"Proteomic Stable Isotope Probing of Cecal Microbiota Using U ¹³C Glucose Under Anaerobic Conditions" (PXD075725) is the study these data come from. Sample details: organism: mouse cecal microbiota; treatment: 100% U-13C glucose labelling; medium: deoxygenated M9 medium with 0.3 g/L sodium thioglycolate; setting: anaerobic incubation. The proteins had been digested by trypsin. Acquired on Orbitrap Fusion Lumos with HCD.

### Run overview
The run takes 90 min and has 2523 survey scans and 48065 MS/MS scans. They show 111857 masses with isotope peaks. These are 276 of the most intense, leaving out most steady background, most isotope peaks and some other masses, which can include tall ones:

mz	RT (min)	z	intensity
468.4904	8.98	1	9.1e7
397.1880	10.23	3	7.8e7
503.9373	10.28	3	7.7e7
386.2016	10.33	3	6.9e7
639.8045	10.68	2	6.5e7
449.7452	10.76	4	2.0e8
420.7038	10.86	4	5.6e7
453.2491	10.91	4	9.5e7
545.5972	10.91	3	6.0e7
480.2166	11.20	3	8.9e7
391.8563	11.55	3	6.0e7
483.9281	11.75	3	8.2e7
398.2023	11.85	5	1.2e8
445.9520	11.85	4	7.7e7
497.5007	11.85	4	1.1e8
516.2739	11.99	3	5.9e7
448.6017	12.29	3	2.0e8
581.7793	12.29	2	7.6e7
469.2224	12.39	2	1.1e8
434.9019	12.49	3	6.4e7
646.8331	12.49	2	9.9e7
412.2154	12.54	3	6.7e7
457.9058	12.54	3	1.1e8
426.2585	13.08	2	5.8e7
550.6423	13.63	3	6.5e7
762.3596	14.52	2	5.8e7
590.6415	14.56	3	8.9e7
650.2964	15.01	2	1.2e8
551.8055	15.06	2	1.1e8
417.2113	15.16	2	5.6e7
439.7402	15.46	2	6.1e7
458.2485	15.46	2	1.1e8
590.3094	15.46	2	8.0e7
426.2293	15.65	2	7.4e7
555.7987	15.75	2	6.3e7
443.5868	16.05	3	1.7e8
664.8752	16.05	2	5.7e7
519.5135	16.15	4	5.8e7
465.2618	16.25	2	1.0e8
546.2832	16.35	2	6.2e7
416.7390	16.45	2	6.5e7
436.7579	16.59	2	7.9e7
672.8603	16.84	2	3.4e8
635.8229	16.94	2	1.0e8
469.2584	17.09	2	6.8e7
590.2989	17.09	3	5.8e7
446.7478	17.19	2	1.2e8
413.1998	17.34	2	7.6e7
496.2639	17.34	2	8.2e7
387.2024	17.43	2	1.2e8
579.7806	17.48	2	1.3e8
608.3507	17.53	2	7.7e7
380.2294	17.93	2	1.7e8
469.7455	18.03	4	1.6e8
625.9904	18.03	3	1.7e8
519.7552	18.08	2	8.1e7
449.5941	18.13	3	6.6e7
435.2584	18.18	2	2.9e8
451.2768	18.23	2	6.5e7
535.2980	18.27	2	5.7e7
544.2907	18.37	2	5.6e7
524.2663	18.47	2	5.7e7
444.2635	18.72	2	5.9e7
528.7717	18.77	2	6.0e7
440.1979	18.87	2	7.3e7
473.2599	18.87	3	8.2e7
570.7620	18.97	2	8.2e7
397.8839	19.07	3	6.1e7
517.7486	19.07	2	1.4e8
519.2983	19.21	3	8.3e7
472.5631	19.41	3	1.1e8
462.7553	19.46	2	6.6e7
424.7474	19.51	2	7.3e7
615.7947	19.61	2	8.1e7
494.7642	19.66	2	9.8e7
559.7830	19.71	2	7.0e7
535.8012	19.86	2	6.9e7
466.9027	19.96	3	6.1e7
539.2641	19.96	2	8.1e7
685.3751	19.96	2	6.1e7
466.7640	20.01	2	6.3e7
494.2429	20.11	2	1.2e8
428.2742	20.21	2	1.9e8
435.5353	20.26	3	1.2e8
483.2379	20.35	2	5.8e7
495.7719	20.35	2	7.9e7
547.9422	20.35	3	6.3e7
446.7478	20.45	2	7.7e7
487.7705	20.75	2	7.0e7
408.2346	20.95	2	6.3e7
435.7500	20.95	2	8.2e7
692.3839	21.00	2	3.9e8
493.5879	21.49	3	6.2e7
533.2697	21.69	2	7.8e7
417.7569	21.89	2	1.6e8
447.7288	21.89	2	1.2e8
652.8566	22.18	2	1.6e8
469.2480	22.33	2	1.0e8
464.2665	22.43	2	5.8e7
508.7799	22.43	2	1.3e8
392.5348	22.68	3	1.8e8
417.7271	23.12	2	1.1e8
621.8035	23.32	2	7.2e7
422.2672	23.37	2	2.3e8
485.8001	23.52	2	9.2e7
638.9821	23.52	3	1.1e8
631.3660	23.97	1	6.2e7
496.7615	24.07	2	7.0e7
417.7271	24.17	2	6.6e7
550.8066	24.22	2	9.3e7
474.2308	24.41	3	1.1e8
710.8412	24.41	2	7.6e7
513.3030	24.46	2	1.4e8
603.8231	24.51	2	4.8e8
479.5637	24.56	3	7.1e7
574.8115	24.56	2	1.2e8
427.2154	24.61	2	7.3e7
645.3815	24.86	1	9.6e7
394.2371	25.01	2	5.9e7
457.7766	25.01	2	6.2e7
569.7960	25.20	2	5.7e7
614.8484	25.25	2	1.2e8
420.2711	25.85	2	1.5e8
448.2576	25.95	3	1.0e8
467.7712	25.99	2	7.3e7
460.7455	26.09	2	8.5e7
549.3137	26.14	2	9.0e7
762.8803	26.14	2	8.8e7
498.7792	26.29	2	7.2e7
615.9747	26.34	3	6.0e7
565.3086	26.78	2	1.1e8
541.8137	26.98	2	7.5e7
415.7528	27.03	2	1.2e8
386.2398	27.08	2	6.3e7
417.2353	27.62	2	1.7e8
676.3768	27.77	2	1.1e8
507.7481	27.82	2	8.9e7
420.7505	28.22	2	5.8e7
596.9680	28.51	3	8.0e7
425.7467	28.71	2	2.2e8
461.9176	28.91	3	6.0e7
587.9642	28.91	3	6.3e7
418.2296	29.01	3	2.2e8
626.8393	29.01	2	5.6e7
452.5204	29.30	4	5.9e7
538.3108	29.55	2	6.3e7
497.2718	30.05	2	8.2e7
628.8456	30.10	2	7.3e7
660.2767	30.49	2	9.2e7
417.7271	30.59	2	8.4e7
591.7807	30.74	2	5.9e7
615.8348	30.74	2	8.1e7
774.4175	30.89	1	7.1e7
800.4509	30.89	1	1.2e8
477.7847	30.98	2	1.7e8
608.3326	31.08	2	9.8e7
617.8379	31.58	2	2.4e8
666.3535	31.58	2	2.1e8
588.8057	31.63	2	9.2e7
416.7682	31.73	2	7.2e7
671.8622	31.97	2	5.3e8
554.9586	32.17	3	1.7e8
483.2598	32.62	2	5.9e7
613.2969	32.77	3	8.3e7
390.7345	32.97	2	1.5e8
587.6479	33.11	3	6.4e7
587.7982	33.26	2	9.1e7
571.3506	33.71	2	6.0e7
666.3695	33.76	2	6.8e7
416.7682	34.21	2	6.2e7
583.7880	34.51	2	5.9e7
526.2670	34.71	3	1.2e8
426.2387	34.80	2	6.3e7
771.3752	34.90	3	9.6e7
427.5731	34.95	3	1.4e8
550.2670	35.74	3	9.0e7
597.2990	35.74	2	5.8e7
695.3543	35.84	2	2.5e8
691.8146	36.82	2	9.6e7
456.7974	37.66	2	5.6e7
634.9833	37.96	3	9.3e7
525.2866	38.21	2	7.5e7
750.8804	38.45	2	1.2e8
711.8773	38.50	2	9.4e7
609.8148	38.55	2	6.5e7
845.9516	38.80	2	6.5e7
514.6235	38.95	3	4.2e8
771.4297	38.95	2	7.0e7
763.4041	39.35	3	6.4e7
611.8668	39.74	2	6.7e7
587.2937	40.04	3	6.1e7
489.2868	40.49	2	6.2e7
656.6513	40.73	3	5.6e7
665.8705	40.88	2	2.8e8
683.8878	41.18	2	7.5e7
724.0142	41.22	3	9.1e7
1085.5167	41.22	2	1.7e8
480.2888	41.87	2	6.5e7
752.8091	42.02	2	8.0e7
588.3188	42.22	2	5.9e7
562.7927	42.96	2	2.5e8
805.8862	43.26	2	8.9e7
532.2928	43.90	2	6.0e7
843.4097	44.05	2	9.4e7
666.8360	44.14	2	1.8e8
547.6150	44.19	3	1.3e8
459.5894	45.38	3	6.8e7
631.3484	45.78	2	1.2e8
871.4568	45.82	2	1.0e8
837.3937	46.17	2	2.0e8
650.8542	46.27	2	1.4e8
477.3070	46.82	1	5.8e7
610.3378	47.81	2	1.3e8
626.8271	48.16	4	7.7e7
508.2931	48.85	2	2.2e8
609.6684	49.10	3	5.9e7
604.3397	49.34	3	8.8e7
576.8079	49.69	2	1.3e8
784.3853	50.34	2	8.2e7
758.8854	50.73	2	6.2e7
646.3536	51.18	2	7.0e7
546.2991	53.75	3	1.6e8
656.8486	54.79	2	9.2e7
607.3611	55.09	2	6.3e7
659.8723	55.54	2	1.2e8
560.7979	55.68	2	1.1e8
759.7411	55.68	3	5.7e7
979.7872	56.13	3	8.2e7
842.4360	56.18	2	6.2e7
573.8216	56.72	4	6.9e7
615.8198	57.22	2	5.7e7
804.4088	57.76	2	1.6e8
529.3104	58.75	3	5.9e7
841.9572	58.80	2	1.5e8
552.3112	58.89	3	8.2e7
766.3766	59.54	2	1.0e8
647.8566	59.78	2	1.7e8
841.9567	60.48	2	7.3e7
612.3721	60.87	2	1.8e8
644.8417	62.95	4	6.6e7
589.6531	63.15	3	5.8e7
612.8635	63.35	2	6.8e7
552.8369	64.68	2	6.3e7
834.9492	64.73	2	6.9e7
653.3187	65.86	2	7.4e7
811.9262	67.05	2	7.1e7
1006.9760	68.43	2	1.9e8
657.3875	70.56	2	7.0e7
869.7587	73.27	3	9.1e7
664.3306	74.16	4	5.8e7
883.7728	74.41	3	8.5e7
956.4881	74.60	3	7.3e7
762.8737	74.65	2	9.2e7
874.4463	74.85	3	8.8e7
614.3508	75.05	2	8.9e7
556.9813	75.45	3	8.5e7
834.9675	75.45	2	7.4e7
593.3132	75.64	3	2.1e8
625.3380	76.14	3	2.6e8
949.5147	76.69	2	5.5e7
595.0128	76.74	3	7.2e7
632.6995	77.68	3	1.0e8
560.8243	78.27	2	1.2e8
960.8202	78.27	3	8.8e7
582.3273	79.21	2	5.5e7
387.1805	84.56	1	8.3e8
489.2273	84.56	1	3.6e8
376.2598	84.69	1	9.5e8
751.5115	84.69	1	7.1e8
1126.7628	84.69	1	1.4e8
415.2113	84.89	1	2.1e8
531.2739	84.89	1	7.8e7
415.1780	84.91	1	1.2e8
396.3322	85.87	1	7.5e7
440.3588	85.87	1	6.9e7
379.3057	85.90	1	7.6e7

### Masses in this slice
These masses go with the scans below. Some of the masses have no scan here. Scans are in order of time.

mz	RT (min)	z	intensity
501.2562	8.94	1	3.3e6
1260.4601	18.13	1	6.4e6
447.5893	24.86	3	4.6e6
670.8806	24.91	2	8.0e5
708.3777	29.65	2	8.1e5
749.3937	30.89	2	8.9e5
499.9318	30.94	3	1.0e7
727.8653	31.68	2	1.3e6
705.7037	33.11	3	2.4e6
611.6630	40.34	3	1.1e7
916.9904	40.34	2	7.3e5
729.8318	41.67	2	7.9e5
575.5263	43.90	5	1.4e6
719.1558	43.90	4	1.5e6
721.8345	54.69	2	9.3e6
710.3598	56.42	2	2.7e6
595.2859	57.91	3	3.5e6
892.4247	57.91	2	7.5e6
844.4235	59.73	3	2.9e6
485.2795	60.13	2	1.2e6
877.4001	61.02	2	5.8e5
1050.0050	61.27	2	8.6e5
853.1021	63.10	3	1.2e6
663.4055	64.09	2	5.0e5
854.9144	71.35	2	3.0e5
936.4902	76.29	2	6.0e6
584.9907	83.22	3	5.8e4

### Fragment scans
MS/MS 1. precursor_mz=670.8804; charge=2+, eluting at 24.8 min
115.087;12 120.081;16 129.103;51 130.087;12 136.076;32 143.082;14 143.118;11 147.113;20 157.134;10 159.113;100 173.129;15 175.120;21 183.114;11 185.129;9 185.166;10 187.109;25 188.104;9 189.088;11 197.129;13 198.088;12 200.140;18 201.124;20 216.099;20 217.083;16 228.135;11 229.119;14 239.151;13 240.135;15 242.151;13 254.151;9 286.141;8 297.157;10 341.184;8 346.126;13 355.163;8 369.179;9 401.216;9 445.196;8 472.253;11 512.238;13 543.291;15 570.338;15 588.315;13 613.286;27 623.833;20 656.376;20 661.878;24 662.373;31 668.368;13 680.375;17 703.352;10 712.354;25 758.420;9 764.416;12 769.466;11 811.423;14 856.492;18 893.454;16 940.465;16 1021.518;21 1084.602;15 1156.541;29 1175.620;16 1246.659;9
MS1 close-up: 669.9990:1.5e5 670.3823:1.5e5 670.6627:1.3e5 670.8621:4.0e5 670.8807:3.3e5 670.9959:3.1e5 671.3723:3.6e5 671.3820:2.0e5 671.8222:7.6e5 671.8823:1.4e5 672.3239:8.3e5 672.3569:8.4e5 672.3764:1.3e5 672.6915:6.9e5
Suggested sequence: QKDLSILAAPER, 0.99
Marked peaks: 175.120 -> y(1); 401.216 -> y(3); 472.253 -> y(4); 543.291 -> y(5); 656.376 -> y(6); 769.466 -> y(7); 856.492 -> y(8); 1084.602 -> y(10); 239.151 -> b(2)-H2O; 240.135 -> b(2)-NH3; 355.163 -> b(3)-NH3; 668.368 -> b(6)-NH3; 661.878 -> parent-H2O(2+); 662.373 -> parent-NH3(2+); 369.179 -> AAPE internal

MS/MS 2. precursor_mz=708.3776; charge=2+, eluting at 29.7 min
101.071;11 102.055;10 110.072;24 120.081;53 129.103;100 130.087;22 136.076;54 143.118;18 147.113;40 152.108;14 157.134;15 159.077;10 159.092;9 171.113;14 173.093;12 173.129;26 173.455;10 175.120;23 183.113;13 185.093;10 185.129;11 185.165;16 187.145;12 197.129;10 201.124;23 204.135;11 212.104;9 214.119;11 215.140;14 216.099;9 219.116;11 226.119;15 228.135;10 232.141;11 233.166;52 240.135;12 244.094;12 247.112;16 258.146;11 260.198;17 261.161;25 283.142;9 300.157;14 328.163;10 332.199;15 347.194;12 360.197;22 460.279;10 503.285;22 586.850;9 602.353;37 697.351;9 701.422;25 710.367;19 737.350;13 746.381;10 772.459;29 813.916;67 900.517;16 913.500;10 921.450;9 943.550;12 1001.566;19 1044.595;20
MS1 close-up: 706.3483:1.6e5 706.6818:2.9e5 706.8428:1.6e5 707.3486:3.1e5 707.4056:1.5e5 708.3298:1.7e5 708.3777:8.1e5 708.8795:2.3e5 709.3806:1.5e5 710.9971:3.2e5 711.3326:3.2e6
Suggested sequence: VGGNSTQAVVNELK, 0.99
Marked peaks: 147.113 -> y(1); 260.198 -> y(2); 503.285 -> y(4); 602.353 -> y(5); 701.422 -> y(6); 772.459 -> y(7); 900.517 -> y(8); 1001.566 -> y(9); 214.119 -> b(3); 328.163 -> b(4); 130.087 -> y(1)-NH3; 129.103 -> a(2); 101.071 -> immonium Q; 102.055 -> immonium E

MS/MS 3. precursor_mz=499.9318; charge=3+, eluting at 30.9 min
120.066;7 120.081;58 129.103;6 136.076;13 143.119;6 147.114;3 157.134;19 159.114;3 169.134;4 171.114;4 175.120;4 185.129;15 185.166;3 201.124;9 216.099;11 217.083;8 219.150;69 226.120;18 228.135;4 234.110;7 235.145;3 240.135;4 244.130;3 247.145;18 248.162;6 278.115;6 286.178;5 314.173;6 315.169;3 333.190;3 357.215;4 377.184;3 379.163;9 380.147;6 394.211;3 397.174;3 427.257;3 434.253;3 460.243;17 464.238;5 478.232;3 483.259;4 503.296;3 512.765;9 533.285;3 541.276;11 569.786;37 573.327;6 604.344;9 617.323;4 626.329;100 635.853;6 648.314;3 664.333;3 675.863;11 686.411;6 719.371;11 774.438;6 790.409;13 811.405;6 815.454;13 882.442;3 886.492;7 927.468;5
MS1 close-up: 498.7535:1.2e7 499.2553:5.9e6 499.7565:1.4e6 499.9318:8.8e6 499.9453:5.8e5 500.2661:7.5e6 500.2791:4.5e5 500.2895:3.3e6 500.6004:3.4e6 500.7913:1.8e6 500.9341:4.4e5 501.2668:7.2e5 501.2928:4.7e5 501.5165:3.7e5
Suggested sequence: FVLGGPHADTGLTGR, 0.99
Marked peaks: 175.120 -> y(1); 333.190 -> y(3); 503.296 -> y(5); 604.344 -> y(6); 719.371 -> y(7); 790.409 -> y(8); 927.468 -> y(9); 464.238 -> y(9)(2+); 512.765 -> y(10)(2+); 541.276 -> y(11)(2+); 569.786 -> y(12)(2+); 626.329 -> y(13)(2+); 675.863 -> y(14)(2+); 247.145 -> b(2); 617.323 -> y(13)-H2O(2+); 219.150 -> a(2); 143.119 -> LG-CO internal; 171.114 -> LG internal; 217.083 -> DT internal; 228.135 -> LGG internal; 120.081 -> immonium F

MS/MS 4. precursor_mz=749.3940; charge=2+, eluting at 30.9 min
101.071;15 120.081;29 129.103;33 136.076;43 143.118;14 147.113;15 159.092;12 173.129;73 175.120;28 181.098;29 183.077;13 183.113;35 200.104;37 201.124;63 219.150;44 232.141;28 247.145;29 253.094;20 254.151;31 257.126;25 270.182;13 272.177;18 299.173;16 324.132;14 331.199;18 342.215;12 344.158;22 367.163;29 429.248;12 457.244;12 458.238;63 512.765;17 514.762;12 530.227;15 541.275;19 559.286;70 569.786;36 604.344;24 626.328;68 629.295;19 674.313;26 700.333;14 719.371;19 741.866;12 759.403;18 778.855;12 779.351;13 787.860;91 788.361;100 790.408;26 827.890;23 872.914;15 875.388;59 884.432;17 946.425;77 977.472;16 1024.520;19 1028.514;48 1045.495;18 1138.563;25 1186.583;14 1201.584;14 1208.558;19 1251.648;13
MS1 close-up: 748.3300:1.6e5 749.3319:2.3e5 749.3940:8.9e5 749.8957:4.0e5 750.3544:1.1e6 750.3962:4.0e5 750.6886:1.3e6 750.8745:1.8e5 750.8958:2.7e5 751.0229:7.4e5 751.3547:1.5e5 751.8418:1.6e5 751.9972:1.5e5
Same neutral mass as scan 3, at another charge and at about the same time. The peaks in common include that scan's y(1), y(6), y(7), y(8), y(10)(2+), y(11)(2+), y(12)(2+) and y(13)(2+).
Suggested sequence: FVLGGPHADTGLTGR, 0.99
Marked peaks: 175.120 -> y(1); 232.141 -> y(2); 604.344 -> y(6); 719.371 -> y(7); 790.408 -> y(8); 1024.520 -> y(10); 512.765 -> y(10)(2+); 541.275 -> y(11)(2+); 1138.563 -> y(12); 569.786 -> y(12)(2+); 1251.648 -> y(13); 626.328 -> y(13)(2+); 247.145 -> b(2); 429.248 -> y(4)-NH3; 342.215 -> b(3)-H2O; 219.150 -> a(2); 270.182 -> VLG internal; 324.132 -> HAD internal; 120.081 -> immonium F

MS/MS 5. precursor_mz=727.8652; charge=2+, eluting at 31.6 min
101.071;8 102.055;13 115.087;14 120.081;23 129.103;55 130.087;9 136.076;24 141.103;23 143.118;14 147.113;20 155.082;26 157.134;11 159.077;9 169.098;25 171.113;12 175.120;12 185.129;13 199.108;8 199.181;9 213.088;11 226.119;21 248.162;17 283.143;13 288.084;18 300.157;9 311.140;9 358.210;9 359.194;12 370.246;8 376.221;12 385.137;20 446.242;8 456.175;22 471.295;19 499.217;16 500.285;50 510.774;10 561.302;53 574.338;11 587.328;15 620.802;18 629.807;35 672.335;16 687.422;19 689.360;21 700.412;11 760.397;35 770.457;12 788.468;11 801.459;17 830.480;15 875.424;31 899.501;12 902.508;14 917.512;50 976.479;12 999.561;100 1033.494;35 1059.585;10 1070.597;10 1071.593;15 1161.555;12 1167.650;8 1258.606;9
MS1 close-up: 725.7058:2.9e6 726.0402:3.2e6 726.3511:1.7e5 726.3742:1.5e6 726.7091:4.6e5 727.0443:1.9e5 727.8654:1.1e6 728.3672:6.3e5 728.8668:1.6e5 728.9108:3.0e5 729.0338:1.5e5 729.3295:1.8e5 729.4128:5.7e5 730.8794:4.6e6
Suggested sequence: DGDPAPTTLNINAR, 0.99
Marked peaks: 175.120 -> y(1); 587.328 -> y(5); 700.412 -> y(6); 801.459 -> y(7); 902.508 -> y(8); 999.561 -> y(9); 500.285 -> y(9)(2+); 1070.597 -> y(10); 1167.650 -> y(11); 288.084 -> b(3); 385.137 -> b(4); 456.175 -> b(5); 300.157 -> PTT internal

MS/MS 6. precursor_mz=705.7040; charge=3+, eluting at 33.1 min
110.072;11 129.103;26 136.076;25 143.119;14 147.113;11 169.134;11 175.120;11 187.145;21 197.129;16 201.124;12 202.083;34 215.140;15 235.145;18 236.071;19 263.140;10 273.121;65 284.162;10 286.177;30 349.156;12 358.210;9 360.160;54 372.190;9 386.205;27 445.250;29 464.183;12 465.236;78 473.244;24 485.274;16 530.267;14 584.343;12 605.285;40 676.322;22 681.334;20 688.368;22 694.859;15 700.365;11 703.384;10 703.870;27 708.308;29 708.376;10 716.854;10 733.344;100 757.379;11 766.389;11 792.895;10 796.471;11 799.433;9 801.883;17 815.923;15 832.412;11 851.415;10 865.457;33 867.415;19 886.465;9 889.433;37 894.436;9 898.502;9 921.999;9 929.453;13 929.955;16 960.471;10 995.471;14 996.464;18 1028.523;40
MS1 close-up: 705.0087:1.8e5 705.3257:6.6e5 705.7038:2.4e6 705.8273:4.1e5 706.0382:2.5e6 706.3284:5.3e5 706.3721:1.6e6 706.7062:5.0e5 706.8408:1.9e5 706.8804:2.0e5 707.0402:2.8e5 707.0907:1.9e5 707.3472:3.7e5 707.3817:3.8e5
Suggested sequence: SNAIVVVKDGATAGVGAGQMNR, 0.99
Marked peaks: 175.120 -> y(1); 605.285 -> y(5); 676.322 -> y(6); 733.344 -> y(7); 832.412 -> y(8); 889.433 -> y(9); 960.471 -> y(10); 716.854 -> y(15)(2+); 766.389 -> y(16)(2+); 815.923 -> y(17)(2+); 865.457 -> y(18)(2+); 921.999 -> y(19)(2+); 202.083 -> b(2); 273.121 -> b(3); 386.205 -> b(4); 485.274 -> b(5); 584.343 -> b(6); 757.379 -> y(16)-H2O(2+); 358.210 -> a(4); 372.190 -> KDGA internal

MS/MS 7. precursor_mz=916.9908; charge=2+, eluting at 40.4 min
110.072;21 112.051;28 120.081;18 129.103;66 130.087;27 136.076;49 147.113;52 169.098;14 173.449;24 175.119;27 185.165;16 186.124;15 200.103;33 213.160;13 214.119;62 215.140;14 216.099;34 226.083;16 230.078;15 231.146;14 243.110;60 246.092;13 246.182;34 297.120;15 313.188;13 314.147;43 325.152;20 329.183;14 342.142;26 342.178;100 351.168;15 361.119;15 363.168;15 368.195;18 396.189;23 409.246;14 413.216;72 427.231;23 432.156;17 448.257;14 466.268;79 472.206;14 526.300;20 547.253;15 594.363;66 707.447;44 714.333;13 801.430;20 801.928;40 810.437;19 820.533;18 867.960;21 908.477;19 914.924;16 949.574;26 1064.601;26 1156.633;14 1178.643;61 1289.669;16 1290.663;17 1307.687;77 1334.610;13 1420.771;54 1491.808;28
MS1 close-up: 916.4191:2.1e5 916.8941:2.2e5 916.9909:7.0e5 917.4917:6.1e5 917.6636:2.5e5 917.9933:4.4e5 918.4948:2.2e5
Suggested sequence: VNQALENDEIIKGYVK, 0.99
Marked peaks: 147.113 -> y(1); 246.182 -> y(2); 409.246 -> y(3); 466.268 -> y(4); 594.363 -> y(5); 707.447 -> y(6); 820.533 -> y(7); 949.574 -> y(8); 1064.601 -> y(9); 1178.643 -> y(10); 1307.687 -> y(11); 1420.771 -> y(12); 1491.808 -> y(13); 810.437 -> y(14)(2+); 214.119 -> b(2); 342.178 -> b(3); 413.216 -> b(4); 526.300 -> b(5); 129.103 -> y(1)-H2O; 130.087 -> y(1)-NH3; 448.257 -> y(4)-H2O; 1289.669 -> y(11)-H2O; 1290.663 -> y(11)-NH3; 801.430 -> y(14)-H2O(2+); 801.928 -> y(14)-NH3(2+); 325.152 -> b(3)-NH3; 396.189 -> b(4)-NH3; 186.124 -> a(2); 908.477 -> parent-NH3(2+); 200.103 -> QA internal; 230.078 -> ND internal; 243.110 -> NQ internal; 313.188 -> QAL internal; 314.147 -> NQA internal; 427.231 -> NQAL internal; 472.206 -> LEND internal; 136.076 -> immonium Y

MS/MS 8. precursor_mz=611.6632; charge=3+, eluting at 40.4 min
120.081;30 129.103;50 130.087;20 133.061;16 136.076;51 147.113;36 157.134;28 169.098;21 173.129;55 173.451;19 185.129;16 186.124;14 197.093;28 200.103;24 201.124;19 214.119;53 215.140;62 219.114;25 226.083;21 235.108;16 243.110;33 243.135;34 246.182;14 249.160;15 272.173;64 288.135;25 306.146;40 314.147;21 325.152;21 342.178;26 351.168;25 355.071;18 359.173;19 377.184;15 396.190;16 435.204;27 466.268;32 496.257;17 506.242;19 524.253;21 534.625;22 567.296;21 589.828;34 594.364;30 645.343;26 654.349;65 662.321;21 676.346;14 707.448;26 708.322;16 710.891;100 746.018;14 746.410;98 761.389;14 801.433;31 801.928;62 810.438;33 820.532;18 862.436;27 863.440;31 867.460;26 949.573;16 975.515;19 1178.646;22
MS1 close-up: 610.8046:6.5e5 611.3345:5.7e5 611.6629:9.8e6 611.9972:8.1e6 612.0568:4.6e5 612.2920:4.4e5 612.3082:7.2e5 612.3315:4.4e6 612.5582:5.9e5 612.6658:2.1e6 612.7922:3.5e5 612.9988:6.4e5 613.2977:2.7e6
Same neutral mass as scan 7, in a different charge state and at about the same time. Recurring here: that scan's y(2), y(4), y(5), y(6), y(7), y(8), y(10) and y(14)(2+).
Suggested sequence: VNQALENDEIIKGYVK, 0.99
Marked peaks: 147.113 -> y(1); 246.182 -> y(2); 466.268 -> y(4); 594.364 -> y(5); 707.448 -> y(6); 820.532 -> y(7); 949.573 -> y(8); 1178.646 -> y(10); 589.828 -> y(10)(2+); 654.349 -> y(11)(2+); 710.891 -> y(12)(2+); 746.410 -> y(13)(2+); 810.438 -> y(14)(2+); 867.460 -> y(15)(2+); 214.119 -> b(2); 342.178 -> b(3); 129.103 -> y(1)-H2O; 130.087 -> y(1)-NH3; 645.343 -> y(11)-H2O(2+); 801.433 -> y(14)-H2O(2+); 801.928 -> y(14)-NH3(2+); 197.093 -> b(2)-NH3; 325.152 -> b(3)-NH3; 396.190 -> b(4)-NH3; 186.124 -> a(2); 157.134 -> AL-CO internal; 185.129 -> AL internal; 200.103 -> QA internal; 215.140 -> LE-CO internal; 243.110 -> NQ internal; 243.135 -> LE internal; 314.147 -> NQA internal; 136.076 -> immonium Y

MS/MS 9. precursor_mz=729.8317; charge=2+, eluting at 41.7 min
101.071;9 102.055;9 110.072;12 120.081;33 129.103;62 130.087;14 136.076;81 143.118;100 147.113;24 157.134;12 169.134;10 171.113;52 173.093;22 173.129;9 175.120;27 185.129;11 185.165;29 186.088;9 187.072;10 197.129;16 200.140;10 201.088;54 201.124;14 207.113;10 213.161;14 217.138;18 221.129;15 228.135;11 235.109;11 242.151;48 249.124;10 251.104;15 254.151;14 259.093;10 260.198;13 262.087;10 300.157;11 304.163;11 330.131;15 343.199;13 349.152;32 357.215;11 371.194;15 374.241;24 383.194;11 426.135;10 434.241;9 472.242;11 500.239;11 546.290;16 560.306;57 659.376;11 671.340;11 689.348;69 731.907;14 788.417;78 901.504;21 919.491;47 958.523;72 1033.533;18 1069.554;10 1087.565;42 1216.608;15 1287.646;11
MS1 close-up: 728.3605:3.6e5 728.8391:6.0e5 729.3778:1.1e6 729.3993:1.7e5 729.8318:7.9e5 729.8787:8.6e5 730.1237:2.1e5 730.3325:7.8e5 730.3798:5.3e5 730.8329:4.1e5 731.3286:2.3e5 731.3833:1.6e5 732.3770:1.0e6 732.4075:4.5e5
Suggested sequence: DYM[+15.9949]NPYILEER, 0.85
Marked peaks: 175.120 -> y(1); 304.163 -> y(2); 546.290 -> y(4); 659.376 -> y(5); 919.491 -> y(7); 1033.533 -> y(8); 426.135 -> b(3); 251.104 -> a(2); 102.055 -> immonium E; 136.076 -> immonium Y

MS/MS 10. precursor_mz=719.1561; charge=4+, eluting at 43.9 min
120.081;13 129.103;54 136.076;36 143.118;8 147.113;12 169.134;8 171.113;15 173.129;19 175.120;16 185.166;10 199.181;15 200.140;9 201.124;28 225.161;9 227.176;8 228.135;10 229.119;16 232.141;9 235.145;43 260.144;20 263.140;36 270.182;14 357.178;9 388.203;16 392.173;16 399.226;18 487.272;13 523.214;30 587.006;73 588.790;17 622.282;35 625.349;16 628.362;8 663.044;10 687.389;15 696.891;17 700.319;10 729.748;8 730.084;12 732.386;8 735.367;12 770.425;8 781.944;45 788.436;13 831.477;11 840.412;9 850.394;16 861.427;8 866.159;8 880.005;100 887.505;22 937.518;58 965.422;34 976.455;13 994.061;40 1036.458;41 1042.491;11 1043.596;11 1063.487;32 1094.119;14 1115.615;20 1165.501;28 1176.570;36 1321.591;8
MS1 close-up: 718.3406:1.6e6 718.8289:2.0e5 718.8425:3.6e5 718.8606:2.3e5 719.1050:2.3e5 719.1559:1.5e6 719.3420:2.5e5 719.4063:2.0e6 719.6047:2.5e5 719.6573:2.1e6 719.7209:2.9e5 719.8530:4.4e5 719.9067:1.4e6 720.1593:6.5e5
Suggested sequence: MKQVTVTVIDPVGLHARPATVAVNAASK, 0.90
Marked peaks: 147.113 -> y(1); 628.362 -> y(13)(2+); 696.891 -> y(14)(2+); 781.944 -> y(16)(2+); 831.477 -> y(17)(2+); 880.005 -> y(18)(2+); 587.006 -> y(18)(3+); 937.518 -> y(19)(2+); 625.349 -> y(19)(3+); 994.061 -> y(20)(2+); 663.044 -> y(20)(3+); 1043.596 -> y(21)(2+); 1094.119 -> y(22)(2+); 729.748 -> y(22)(3+); 260.144 -> b(2); 388.203 -> b(3); 487.272 -> b(4); 687.389 -> b(6); 788.436 -> b(7); 887.505 -> b(8); 1115.615 -> b(10); 129.103 -> y(1)-H2O; 770.425 -> b(7)-H2O; 143.118 -> GL-CO internal; 171.113 -> GL internal; 173.129 -> VT-CO internal; 200.140 -> QV-CO internal; 201.124 -> VT internal; 228.135 -> QV internal; 229.119 -> ID internal; 270.182 -> VGL internal; 730.084 -> y(22)(3+) M+1

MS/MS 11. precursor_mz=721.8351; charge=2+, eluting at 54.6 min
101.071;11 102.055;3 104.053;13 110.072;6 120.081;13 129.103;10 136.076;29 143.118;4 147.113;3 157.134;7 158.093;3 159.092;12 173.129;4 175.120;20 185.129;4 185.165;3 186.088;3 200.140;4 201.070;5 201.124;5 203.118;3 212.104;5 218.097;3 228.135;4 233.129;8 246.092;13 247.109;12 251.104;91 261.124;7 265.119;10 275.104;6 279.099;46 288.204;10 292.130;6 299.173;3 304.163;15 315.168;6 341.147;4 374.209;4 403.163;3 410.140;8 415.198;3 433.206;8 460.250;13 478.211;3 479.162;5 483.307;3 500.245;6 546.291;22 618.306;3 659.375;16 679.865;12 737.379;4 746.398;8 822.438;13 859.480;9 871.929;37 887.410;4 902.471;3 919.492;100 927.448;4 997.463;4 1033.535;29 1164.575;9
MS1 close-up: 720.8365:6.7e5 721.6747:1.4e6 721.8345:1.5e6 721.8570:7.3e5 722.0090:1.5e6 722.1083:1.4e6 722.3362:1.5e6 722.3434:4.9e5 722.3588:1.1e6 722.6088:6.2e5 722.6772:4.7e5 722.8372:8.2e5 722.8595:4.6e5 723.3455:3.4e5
Against scan 9, this peptide measures about 15.99 Da lighter. The peaks in common include scan 9's y(1), y(2), y(4), y(5), y(7) and y(8). Shifted by that mass: that scan's b(3) to 410.140.
Suggested sequence: DYMNPYILEER, 0.99
Marked peaks: 175.120 -> y(1); 304.163 -> y(2); 433.206 -> y(3); 546.291 -> y(4); 659.375 -> y(5); 822.438 -> y(6); 919.492 -> y(7); 460.250 -> y(7)(2+); 1033.535 -> y(8); 1164.575 -> y(9); 279.099 -> b(2); 410.140 -> b(3); 158.093 -> y(1)-NH3; 415.198 -> y(3)-H2O; 902.471 -> y(7)-NH3; 251.104 -> a(2); 212.104 -> NP internal; 218.097 -> MN-CO internal; 233.129 -> PY-CO internal; 246.092 -> MN internal; 261.124 -> PY internal; 374.209 -> PYI internal; 102.055 -> immonium E; 104.053 -> immonium M; 136.076 -> immonium Y

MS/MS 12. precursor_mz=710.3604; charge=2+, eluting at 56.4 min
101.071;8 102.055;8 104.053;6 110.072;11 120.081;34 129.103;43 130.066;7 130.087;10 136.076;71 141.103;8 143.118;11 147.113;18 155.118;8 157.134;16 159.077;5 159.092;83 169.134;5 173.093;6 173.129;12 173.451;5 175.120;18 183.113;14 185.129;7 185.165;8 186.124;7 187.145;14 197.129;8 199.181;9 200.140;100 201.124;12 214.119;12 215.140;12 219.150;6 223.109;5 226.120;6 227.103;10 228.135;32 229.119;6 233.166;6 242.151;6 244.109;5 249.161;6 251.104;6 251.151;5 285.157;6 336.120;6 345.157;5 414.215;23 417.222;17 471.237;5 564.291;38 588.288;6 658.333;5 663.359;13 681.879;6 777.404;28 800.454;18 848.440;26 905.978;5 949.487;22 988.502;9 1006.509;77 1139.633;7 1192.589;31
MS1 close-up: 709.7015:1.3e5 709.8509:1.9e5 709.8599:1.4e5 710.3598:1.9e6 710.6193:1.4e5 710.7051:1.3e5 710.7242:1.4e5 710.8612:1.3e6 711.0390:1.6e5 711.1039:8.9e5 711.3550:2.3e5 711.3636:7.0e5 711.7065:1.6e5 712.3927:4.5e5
Suggested sequence: NLWGTANVFGNAR, 0.99
Marked peaks: 175.120 -> y(1); 417.222 -> y(4); 564.291 -> y(5); 663.359 -> y(6); 777.404 -> y(7); 848.440 -> y(8); 949.487 -> y(9); 1006.509 -> y(10); 1192.589 -> y(11); 228.135 -> b(2); 414.215 -> b(3); 471.237 -> b(4); 988.502 -> y(10)-H2O; 588.288 -> y(11)-NH3(2+); 200.140 -> a(2); 159.077 -> GT internal; 173.093 -> TA internal; 186.124 -> NV-CO internal; 214.119 -> NV internal; 244.109 -> WG internal; 285.157 -> ANV internal; 345.157 -> WGT internal; 120.081 -> immonium F; 159.092 -> immonium W

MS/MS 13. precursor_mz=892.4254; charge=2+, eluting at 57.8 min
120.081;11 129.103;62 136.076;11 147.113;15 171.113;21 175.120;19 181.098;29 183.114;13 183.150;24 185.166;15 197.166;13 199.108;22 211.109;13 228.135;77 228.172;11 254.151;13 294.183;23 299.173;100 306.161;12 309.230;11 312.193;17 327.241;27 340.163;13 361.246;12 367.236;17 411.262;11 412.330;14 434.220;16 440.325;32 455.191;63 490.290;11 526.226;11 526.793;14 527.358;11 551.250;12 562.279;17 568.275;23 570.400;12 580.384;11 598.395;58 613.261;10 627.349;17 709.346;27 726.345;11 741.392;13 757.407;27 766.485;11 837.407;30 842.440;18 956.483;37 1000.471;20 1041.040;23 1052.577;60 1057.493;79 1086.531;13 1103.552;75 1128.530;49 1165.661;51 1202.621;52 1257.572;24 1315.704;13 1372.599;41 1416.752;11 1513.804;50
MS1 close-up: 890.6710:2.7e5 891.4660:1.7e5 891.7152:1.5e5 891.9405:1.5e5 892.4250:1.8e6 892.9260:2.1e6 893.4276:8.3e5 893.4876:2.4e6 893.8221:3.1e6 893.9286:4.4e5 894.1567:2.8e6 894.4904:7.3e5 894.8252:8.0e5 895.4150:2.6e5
Suggested sequence: LNALDEAGYQFQQMR, 0.99
Marked peaks: 175.120 -> y(1); 306.161 -> y(2); 434.220 -> y(3); 562.279 -> y(4); 709.346 -> y(5); 837.407 -> y(6); 1000.471 -> y(7); 1057.493 -> y(8); 1128.530 -> y(9); 1257.572 -> y(10); 1372.599 -> y(11); 228.135 -> b(2); 299.173 -> b(3); 211.109 -> b(2)-NH3; 120.081 -> immonium F; 136.076 -> immonium Y

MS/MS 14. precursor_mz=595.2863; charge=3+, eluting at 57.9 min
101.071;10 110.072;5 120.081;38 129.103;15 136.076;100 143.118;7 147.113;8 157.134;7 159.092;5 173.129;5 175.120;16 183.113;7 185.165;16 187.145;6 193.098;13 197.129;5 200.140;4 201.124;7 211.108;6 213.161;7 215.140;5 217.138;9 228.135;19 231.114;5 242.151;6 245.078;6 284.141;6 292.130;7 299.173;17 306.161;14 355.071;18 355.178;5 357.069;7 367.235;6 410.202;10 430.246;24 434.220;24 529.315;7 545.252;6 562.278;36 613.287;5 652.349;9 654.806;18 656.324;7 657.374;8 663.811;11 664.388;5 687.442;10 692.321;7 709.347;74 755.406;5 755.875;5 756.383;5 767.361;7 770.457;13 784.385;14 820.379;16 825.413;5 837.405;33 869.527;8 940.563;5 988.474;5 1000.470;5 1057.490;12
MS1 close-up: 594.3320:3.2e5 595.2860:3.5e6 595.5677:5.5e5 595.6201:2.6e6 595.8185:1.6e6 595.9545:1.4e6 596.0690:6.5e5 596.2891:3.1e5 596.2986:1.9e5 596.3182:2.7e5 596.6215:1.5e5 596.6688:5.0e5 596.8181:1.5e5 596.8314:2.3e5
Same neutral mass as scan 13, in a different charge state and at about the same time. Shared peaks include scan 13's y(1), y(2), y(3), y(4), y(5), y(6), y(7) and y(8).
Suggested sequence: LNALDEAGYQFQQMR, 0.99
Marked peaks: 175.120 -> y(1); 306.161 -> y(2); 434.220 -> y(3); 562.278 -> y(4); 709.347 -> y(5); 355.178 -> y(5)(2+); 837.405 -> y(6); 1000.470 -> y(7); 1057.490 -> y(8); 228.135 -> b(2); 299.173 -> b(3); 656.324 -> b(6); 784.385 -> b(8); 545.252 -> y(4)-NH3; 692.321 -> y(5)-NH3; 820.379 -> y(6)-NH3; 211.108 -> b(2)-NH3; 767.361 -> b(8)-NH3; 200.140 -> a(2); 245.078 -> DE internal; 292.130 -> YQ internal; 101.071 -> immonium Q; 120.081 -> immonium F; 136.076 -> immonium Y

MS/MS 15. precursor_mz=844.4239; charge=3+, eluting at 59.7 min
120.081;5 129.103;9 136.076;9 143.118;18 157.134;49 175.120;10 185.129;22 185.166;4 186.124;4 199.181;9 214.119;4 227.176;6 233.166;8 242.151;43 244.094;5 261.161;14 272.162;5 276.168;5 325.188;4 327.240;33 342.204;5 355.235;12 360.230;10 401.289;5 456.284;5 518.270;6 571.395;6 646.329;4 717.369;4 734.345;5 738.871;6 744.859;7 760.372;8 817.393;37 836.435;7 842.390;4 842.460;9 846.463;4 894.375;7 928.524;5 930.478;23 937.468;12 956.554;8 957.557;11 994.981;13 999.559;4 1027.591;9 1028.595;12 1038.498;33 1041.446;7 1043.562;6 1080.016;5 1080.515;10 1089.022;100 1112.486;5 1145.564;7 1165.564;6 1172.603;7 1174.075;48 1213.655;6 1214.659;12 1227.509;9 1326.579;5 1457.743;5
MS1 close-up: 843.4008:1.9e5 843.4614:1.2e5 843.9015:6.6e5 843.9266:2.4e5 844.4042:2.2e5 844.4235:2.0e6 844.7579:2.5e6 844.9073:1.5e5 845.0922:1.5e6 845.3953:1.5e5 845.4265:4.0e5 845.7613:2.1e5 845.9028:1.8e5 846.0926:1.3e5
Suggested sequence: ALGITSDSDEIEKEIIGNQTNQR, 0.99
Marked peaks: 175.120 -> y(1); 518.270 -> y(4); 646.329 -> y(5); 760.372 -> y(6); 817.393 -> y(7); 930.478 -> y(8); 1043.562 -> y(9); 1172.603 -> y(10); 836.435 -> y(14)(2+); 937.468 -> y(16)(2+); 994.981 -> y(17)(2+); 1038.498 -> y(18)(2+); 1089.022 -> y(19)(2+); 1145.564 -> y(20)(2+); 1174.075 -> y(21)(2+); 185.129 -> b(2); 242.151 -> b(3); 355.235 -> b(4); 456.284 -> b(5); 744.859 -> b(14)(2+); 1080.016 -> y(19)-H2O(2+); 1080.515 -> y(19)-NH3(2+); 1165.564 -> y(21)-NH3(2+); 842.390 -> b(9)-H2O; 157.134 -> a(2); 327.240 -> a(4); 199.181 -> II-CO internal; 227.176 -> II internal; 272.162 -> GIT internal

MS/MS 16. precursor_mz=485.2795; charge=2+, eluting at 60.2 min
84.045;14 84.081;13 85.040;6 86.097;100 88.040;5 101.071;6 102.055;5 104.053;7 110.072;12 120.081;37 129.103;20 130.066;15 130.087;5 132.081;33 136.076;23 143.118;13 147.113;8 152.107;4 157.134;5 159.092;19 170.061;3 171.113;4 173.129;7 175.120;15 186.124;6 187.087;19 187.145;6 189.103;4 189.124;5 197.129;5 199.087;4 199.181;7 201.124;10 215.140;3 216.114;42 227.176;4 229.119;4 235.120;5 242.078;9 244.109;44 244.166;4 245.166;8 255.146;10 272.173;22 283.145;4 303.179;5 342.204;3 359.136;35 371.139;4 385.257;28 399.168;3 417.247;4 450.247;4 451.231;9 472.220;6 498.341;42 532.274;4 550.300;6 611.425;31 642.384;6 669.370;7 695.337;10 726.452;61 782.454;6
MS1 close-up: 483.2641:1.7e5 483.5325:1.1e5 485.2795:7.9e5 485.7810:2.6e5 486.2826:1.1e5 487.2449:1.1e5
Suggested sequence: GWDLIIPR, 0.99
Marked peaks: 175.120 -> y(1); 272.173 -> y(2); 385.257 -> y(3); 498.341 -> y(4); 611.425 -> y(5); 726.452 -> y(6); 244.109 -> b(2); 359.136 -> b(3); 472.220 -> b(4); 255.146 -> y(2)-NH3; 216.114 -> a(2); 199.181 -> LI-CO internal; 201.124 -> DL-CO internal; 227.176 -> LI internal; 229.119 -> DL internal; 342.204 -> DLI internal; 86.097 -> immonium L/I; 88.040 -> immonium D; 159.092 -> immonium W

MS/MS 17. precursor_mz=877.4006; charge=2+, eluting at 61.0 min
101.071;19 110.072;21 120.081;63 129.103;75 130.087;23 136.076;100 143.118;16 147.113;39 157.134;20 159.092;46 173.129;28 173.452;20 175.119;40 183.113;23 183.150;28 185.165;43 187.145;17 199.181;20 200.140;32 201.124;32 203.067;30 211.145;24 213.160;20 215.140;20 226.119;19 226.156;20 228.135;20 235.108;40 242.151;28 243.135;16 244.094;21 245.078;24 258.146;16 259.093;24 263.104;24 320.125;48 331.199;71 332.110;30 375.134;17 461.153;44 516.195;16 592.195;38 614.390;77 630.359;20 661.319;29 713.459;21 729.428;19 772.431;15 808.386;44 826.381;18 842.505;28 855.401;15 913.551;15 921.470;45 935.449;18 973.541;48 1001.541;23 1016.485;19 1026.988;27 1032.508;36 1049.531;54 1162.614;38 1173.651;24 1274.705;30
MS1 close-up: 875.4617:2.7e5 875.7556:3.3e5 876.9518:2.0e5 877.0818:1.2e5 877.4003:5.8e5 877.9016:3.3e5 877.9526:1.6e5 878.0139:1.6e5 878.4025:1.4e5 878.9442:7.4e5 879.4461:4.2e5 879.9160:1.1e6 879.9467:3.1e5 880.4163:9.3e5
Suggested sequence: SDEEMIQLFNTDPSK, 0.99
Marked peaks: 147.113 -> y(1); 331.199 -> y(3); 661.319 -> y(6); 808.386 -> y(7); 921.470 -> y(8); 1049.531 -> y(9); 1162.614 -> y(10); 203.067 -> b(2); 332.110 -> b(3); 461.153 -> b(4); 592.195 -> b(5); 129.103 -> y(1)-H2O; 130.087 -> y(1)-NH3; 1032.508 -> y(9)-NH3; 101.071 -> immonium Q; 120.081 -> immonium F

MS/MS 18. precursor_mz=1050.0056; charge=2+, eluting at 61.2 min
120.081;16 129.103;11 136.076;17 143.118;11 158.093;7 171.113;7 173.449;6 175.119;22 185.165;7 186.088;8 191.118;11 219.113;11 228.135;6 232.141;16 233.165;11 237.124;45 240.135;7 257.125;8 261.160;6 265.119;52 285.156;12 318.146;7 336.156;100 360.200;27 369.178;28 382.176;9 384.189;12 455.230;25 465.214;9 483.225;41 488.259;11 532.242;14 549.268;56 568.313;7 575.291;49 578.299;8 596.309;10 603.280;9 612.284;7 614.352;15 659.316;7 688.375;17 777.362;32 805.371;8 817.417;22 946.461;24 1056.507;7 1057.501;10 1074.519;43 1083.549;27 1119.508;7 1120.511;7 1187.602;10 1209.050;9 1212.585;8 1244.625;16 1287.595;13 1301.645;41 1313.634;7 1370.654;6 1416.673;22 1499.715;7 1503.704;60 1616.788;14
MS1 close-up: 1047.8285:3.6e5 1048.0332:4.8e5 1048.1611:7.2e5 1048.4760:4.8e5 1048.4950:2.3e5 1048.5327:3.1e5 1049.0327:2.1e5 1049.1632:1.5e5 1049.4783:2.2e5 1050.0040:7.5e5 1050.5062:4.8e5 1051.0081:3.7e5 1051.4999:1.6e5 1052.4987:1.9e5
Suggested sequence: TYAFISDGGIQEEISQGAGR, 0.99
Marked peaks: 175.119 -> y(1); 232.141 -> y(2); 360.200 -> y(4); 488.259 -> y(5); 575.291 -> y(6); 688.375 -> y(7); 817.417 -> y(8); 946.461 -> y(9); 1074.519 -> y(10); 1187.602 -> y(11); 1244.625 -> y(12); 1301.645 -> y(13); 1416.673 -> y(14); 1503.704 -> y(15); 1616.788 -> y(16); 265.119 -> b(2); 336.156 -> b(3); 483.225 -> b(4); 596.309 -> b(5); 158.093 -> y(1)-NH3; 1056.507 -> y(10)-H2O; 1057.501 -> y(10)-NH3; 318.146 -> b(3)-H2O; 465.214 -> b(4)-H2O; 578.299 -> b(5)-H2O; 237.124 -> a(2); 455.230 -> a(4); 568.313 -> a(5); 143.118 -> GI-CO internal; 171.113 -> GI internal; 186.088 -> QG internal; 191.118 -> AF-CO internal; 219.113 -> AF internal; 228.135 -> GGI internal; 233.165 -> FI-CO internal; 257.125 -> QGA internal; 261.160 -> FI internal; 382.176 -> YAF internal; 120.081 -> immonium F; 136.076 -> immonium Y

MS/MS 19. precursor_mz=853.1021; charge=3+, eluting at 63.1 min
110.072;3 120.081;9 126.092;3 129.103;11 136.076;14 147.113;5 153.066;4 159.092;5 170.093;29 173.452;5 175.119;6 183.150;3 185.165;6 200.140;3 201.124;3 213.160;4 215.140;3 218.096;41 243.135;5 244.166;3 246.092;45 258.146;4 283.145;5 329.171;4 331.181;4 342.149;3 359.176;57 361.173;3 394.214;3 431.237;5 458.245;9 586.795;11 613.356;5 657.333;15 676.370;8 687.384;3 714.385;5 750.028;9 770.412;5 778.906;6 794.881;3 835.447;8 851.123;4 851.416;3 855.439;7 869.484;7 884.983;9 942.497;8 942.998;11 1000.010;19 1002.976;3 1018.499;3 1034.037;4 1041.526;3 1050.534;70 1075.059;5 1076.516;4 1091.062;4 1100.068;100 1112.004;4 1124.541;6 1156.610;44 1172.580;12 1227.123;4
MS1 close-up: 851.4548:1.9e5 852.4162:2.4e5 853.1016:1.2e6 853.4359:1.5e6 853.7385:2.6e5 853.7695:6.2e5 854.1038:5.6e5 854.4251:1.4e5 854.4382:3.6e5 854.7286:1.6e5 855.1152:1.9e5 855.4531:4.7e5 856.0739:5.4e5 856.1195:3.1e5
Suggested sequence: NMIVTDDVIESDRSIVIPEAANR, 0.99
Marked peaks: 175.119 -> y(1); 431.237 -> y(4); 657.333 -> y(6); 329.171 -> y(6)(2+); 770.412 -> y(7); 869.484 -> y(8); 613.356 -> y(11)(2+); 714.385 -> y(13)(2+); 778.906 -> y(14)(2+); 835.447 -> y(15)(2+); 884.983 -> y(16)(2+); 942.497 -> y(17)(2+); 1000.010 -> y(18)(2+); 1050.534 -> y(19)(2+); 1100.068 -> y(20)(2+); 1156.610 -> y(21)(2+); 246.092 -> b(2); 359.176 -> b(3); 458.245 -> b(4); 1041.526 -> y(19)-H2O(2+); 342.149 -> b(3)-NH3; 218.096 -> a(2); 331.181 -> a(3); 185.165 -> IV-CO internal; 201.124 -> VT internal; 213.160 -> IV internal; 215.140 -> IE-CO internal; 243.135 -> IE internal; 942.998 -> y(17)(2+) M+1

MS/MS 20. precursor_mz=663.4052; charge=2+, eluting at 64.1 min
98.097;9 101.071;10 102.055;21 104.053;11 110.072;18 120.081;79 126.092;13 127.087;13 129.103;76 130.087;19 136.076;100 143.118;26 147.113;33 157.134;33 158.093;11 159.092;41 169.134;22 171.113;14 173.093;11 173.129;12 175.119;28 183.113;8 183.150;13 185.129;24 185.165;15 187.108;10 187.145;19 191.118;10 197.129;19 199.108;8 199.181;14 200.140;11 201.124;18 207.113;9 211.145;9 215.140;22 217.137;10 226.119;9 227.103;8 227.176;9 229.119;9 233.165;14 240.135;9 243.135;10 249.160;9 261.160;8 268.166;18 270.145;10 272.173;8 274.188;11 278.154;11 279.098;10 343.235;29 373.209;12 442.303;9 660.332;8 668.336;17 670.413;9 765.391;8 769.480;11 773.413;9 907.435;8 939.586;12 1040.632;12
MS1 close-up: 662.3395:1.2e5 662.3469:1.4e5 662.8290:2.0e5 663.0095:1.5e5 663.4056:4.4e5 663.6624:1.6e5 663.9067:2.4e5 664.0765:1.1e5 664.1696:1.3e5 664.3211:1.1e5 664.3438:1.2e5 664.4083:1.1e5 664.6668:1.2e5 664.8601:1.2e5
Suggested sequence: ATITGLVLDVPVK, 0.90
Marked peaks: 147.113 -> y(1); 343.235 -> y(3); 442.303 -> y(4); 670.413 -> y(6); 939.586 -> y(9); 1040.632 -> y(10); 173.093 -> b(2); 769.480 -> b(8); 129.103 -> y(1)-H2O; 130.087 -> y(1)-NH3; 268.166 -> b(3)-H2O

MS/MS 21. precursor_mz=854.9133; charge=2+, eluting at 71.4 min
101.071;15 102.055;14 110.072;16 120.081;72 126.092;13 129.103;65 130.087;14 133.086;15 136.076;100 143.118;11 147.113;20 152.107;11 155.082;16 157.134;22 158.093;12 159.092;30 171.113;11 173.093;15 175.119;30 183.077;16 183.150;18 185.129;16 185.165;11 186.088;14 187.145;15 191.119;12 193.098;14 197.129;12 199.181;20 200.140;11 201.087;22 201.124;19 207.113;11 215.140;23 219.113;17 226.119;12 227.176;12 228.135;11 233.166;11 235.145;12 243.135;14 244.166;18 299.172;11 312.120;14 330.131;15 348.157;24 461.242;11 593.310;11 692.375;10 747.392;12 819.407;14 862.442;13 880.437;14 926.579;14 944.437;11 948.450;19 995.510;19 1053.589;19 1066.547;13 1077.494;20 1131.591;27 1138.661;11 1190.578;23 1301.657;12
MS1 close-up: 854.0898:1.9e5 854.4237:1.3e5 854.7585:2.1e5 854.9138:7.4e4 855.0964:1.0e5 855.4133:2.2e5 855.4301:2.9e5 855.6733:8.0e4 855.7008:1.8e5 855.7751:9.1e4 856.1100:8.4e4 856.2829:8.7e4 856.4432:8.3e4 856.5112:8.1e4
Suggested sequence: none found

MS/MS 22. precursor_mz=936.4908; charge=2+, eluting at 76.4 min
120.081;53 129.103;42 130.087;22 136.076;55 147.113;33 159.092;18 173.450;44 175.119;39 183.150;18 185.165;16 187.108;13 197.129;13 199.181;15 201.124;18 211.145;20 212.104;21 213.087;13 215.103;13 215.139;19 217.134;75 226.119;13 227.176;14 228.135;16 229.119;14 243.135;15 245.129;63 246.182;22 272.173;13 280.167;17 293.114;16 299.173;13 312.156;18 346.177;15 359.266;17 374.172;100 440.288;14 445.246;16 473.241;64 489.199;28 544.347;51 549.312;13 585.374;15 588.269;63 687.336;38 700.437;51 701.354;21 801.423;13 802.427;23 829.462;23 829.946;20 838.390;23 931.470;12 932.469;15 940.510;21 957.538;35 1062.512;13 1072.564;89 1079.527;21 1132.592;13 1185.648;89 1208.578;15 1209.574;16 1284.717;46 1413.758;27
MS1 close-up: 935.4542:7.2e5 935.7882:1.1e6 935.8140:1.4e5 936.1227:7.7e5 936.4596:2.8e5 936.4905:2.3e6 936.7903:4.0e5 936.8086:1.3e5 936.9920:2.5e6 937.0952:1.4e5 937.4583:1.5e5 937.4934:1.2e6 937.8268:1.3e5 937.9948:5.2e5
Suggested sequence: VDPFEVLDQEGVGQLVK, 0.99
Marked peaks: 147.113 -> y(1); 246.182 -> y(2); 359.266 -> y(3); 544.347 -> y(5); 700.437 -> y(7); 957.538 -> y(9); 1072.564 -> y(10); 1185.648 -> y(11); 1284.717 -> y(12); 1413.758 -> y(13); 215.103 -> b(2); 312.156 -> b(3); 588.269 -> b(5); 687.336 -> b(6); 129.103 -> y(1)-H2O; 130.087 -> y(1)-NH3; 940.510 -> y(9)-NH3; 187.108 -> a(2); 299.173 -> GQL internal; 374.172 -> PFE internal; 473.241 -> PFEV internal; 489.199 -> DPFE internal; 701.354 -> PFEVLD internal; 120.081 -> immonium F
Further peaks fit a co-eluting peptide: IGAPNITTDQVDANSVEQLC[+57.0215]ELFNR (3+, m/z 935.45): 175.119 -> y(1); 549.312 -> y(4); 838.390 -> y(6); 1079.527 -> y(8); 1208.578 -> y(9)

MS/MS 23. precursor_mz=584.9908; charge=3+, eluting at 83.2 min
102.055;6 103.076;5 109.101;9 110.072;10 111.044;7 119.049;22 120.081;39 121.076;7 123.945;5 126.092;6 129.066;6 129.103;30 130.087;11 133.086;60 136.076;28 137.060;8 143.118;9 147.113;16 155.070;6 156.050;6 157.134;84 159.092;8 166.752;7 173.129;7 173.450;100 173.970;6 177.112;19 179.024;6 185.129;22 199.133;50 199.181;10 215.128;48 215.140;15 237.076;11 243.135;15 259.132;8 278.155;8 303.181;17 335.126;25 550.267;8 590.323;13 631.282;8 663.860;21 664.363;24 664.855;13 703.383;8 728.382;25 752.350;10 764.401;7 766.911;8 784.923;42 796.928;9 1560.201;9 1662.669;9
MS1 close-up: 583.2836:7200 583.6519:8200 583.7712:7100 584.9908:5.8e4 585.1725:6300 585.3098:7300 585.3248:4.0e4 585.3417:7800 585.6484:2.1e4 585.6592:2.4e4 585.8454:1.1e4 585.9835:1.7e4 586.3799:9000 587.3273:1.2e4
Suggested sequence: not identified

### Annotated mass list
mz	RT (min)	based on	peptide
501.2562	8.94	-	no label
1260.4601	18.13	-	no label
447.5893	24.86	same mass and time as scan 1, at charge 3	QKDLSILAAPER
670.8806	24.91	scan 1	QKDLSILAAPER
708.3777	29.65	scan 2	VGGNSTQAVVNELK
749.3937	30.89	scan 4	FVLGGPHADTGLTGR
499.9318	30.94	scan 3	FVLGGPHADTGLTGR
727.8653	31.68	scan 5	DGDPAPTTLNINAR
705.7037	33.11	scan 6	SNAIVVVKDGATAGVGAGQMNR
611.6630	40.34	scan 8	VNQALENDEIIKGYVK
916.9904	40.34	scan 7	VNQALENDEIIKGYVK
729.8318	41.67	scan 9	DYM[+15.9949]NPYILEER
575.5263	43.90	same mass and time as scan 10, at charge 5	MKQVTVTVIDPVGLHARPATVAVNAASK
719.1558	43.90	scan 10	MKQVTVTVIDPVGLHARPATVAVNAASK
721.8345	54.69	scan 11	DYMNPYILEER
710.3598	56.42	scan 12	NLWGTANVFGNAR
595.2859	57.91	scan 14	LNALDEAGYQFQQMR
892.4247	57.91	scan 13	LNALDEAGYQFQQMR
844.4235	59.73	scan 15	ALGITSDSDEIEKEIIGNQTNQR
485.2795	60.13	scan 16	GWDLIIPR
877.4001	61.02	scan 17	SDEEMIQLFNTDPSK
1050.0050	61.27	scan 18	TYAFISDGGIQEEISQGAGR
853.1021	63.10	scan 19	NMIVTDDVIESDRSIVIPEAANR
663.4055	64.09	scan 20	ATITGLVLDVPVK
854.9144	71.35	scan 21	no label
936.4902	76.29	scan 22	VDPFEVLDQEGVGQLVK
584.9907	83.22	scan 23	no label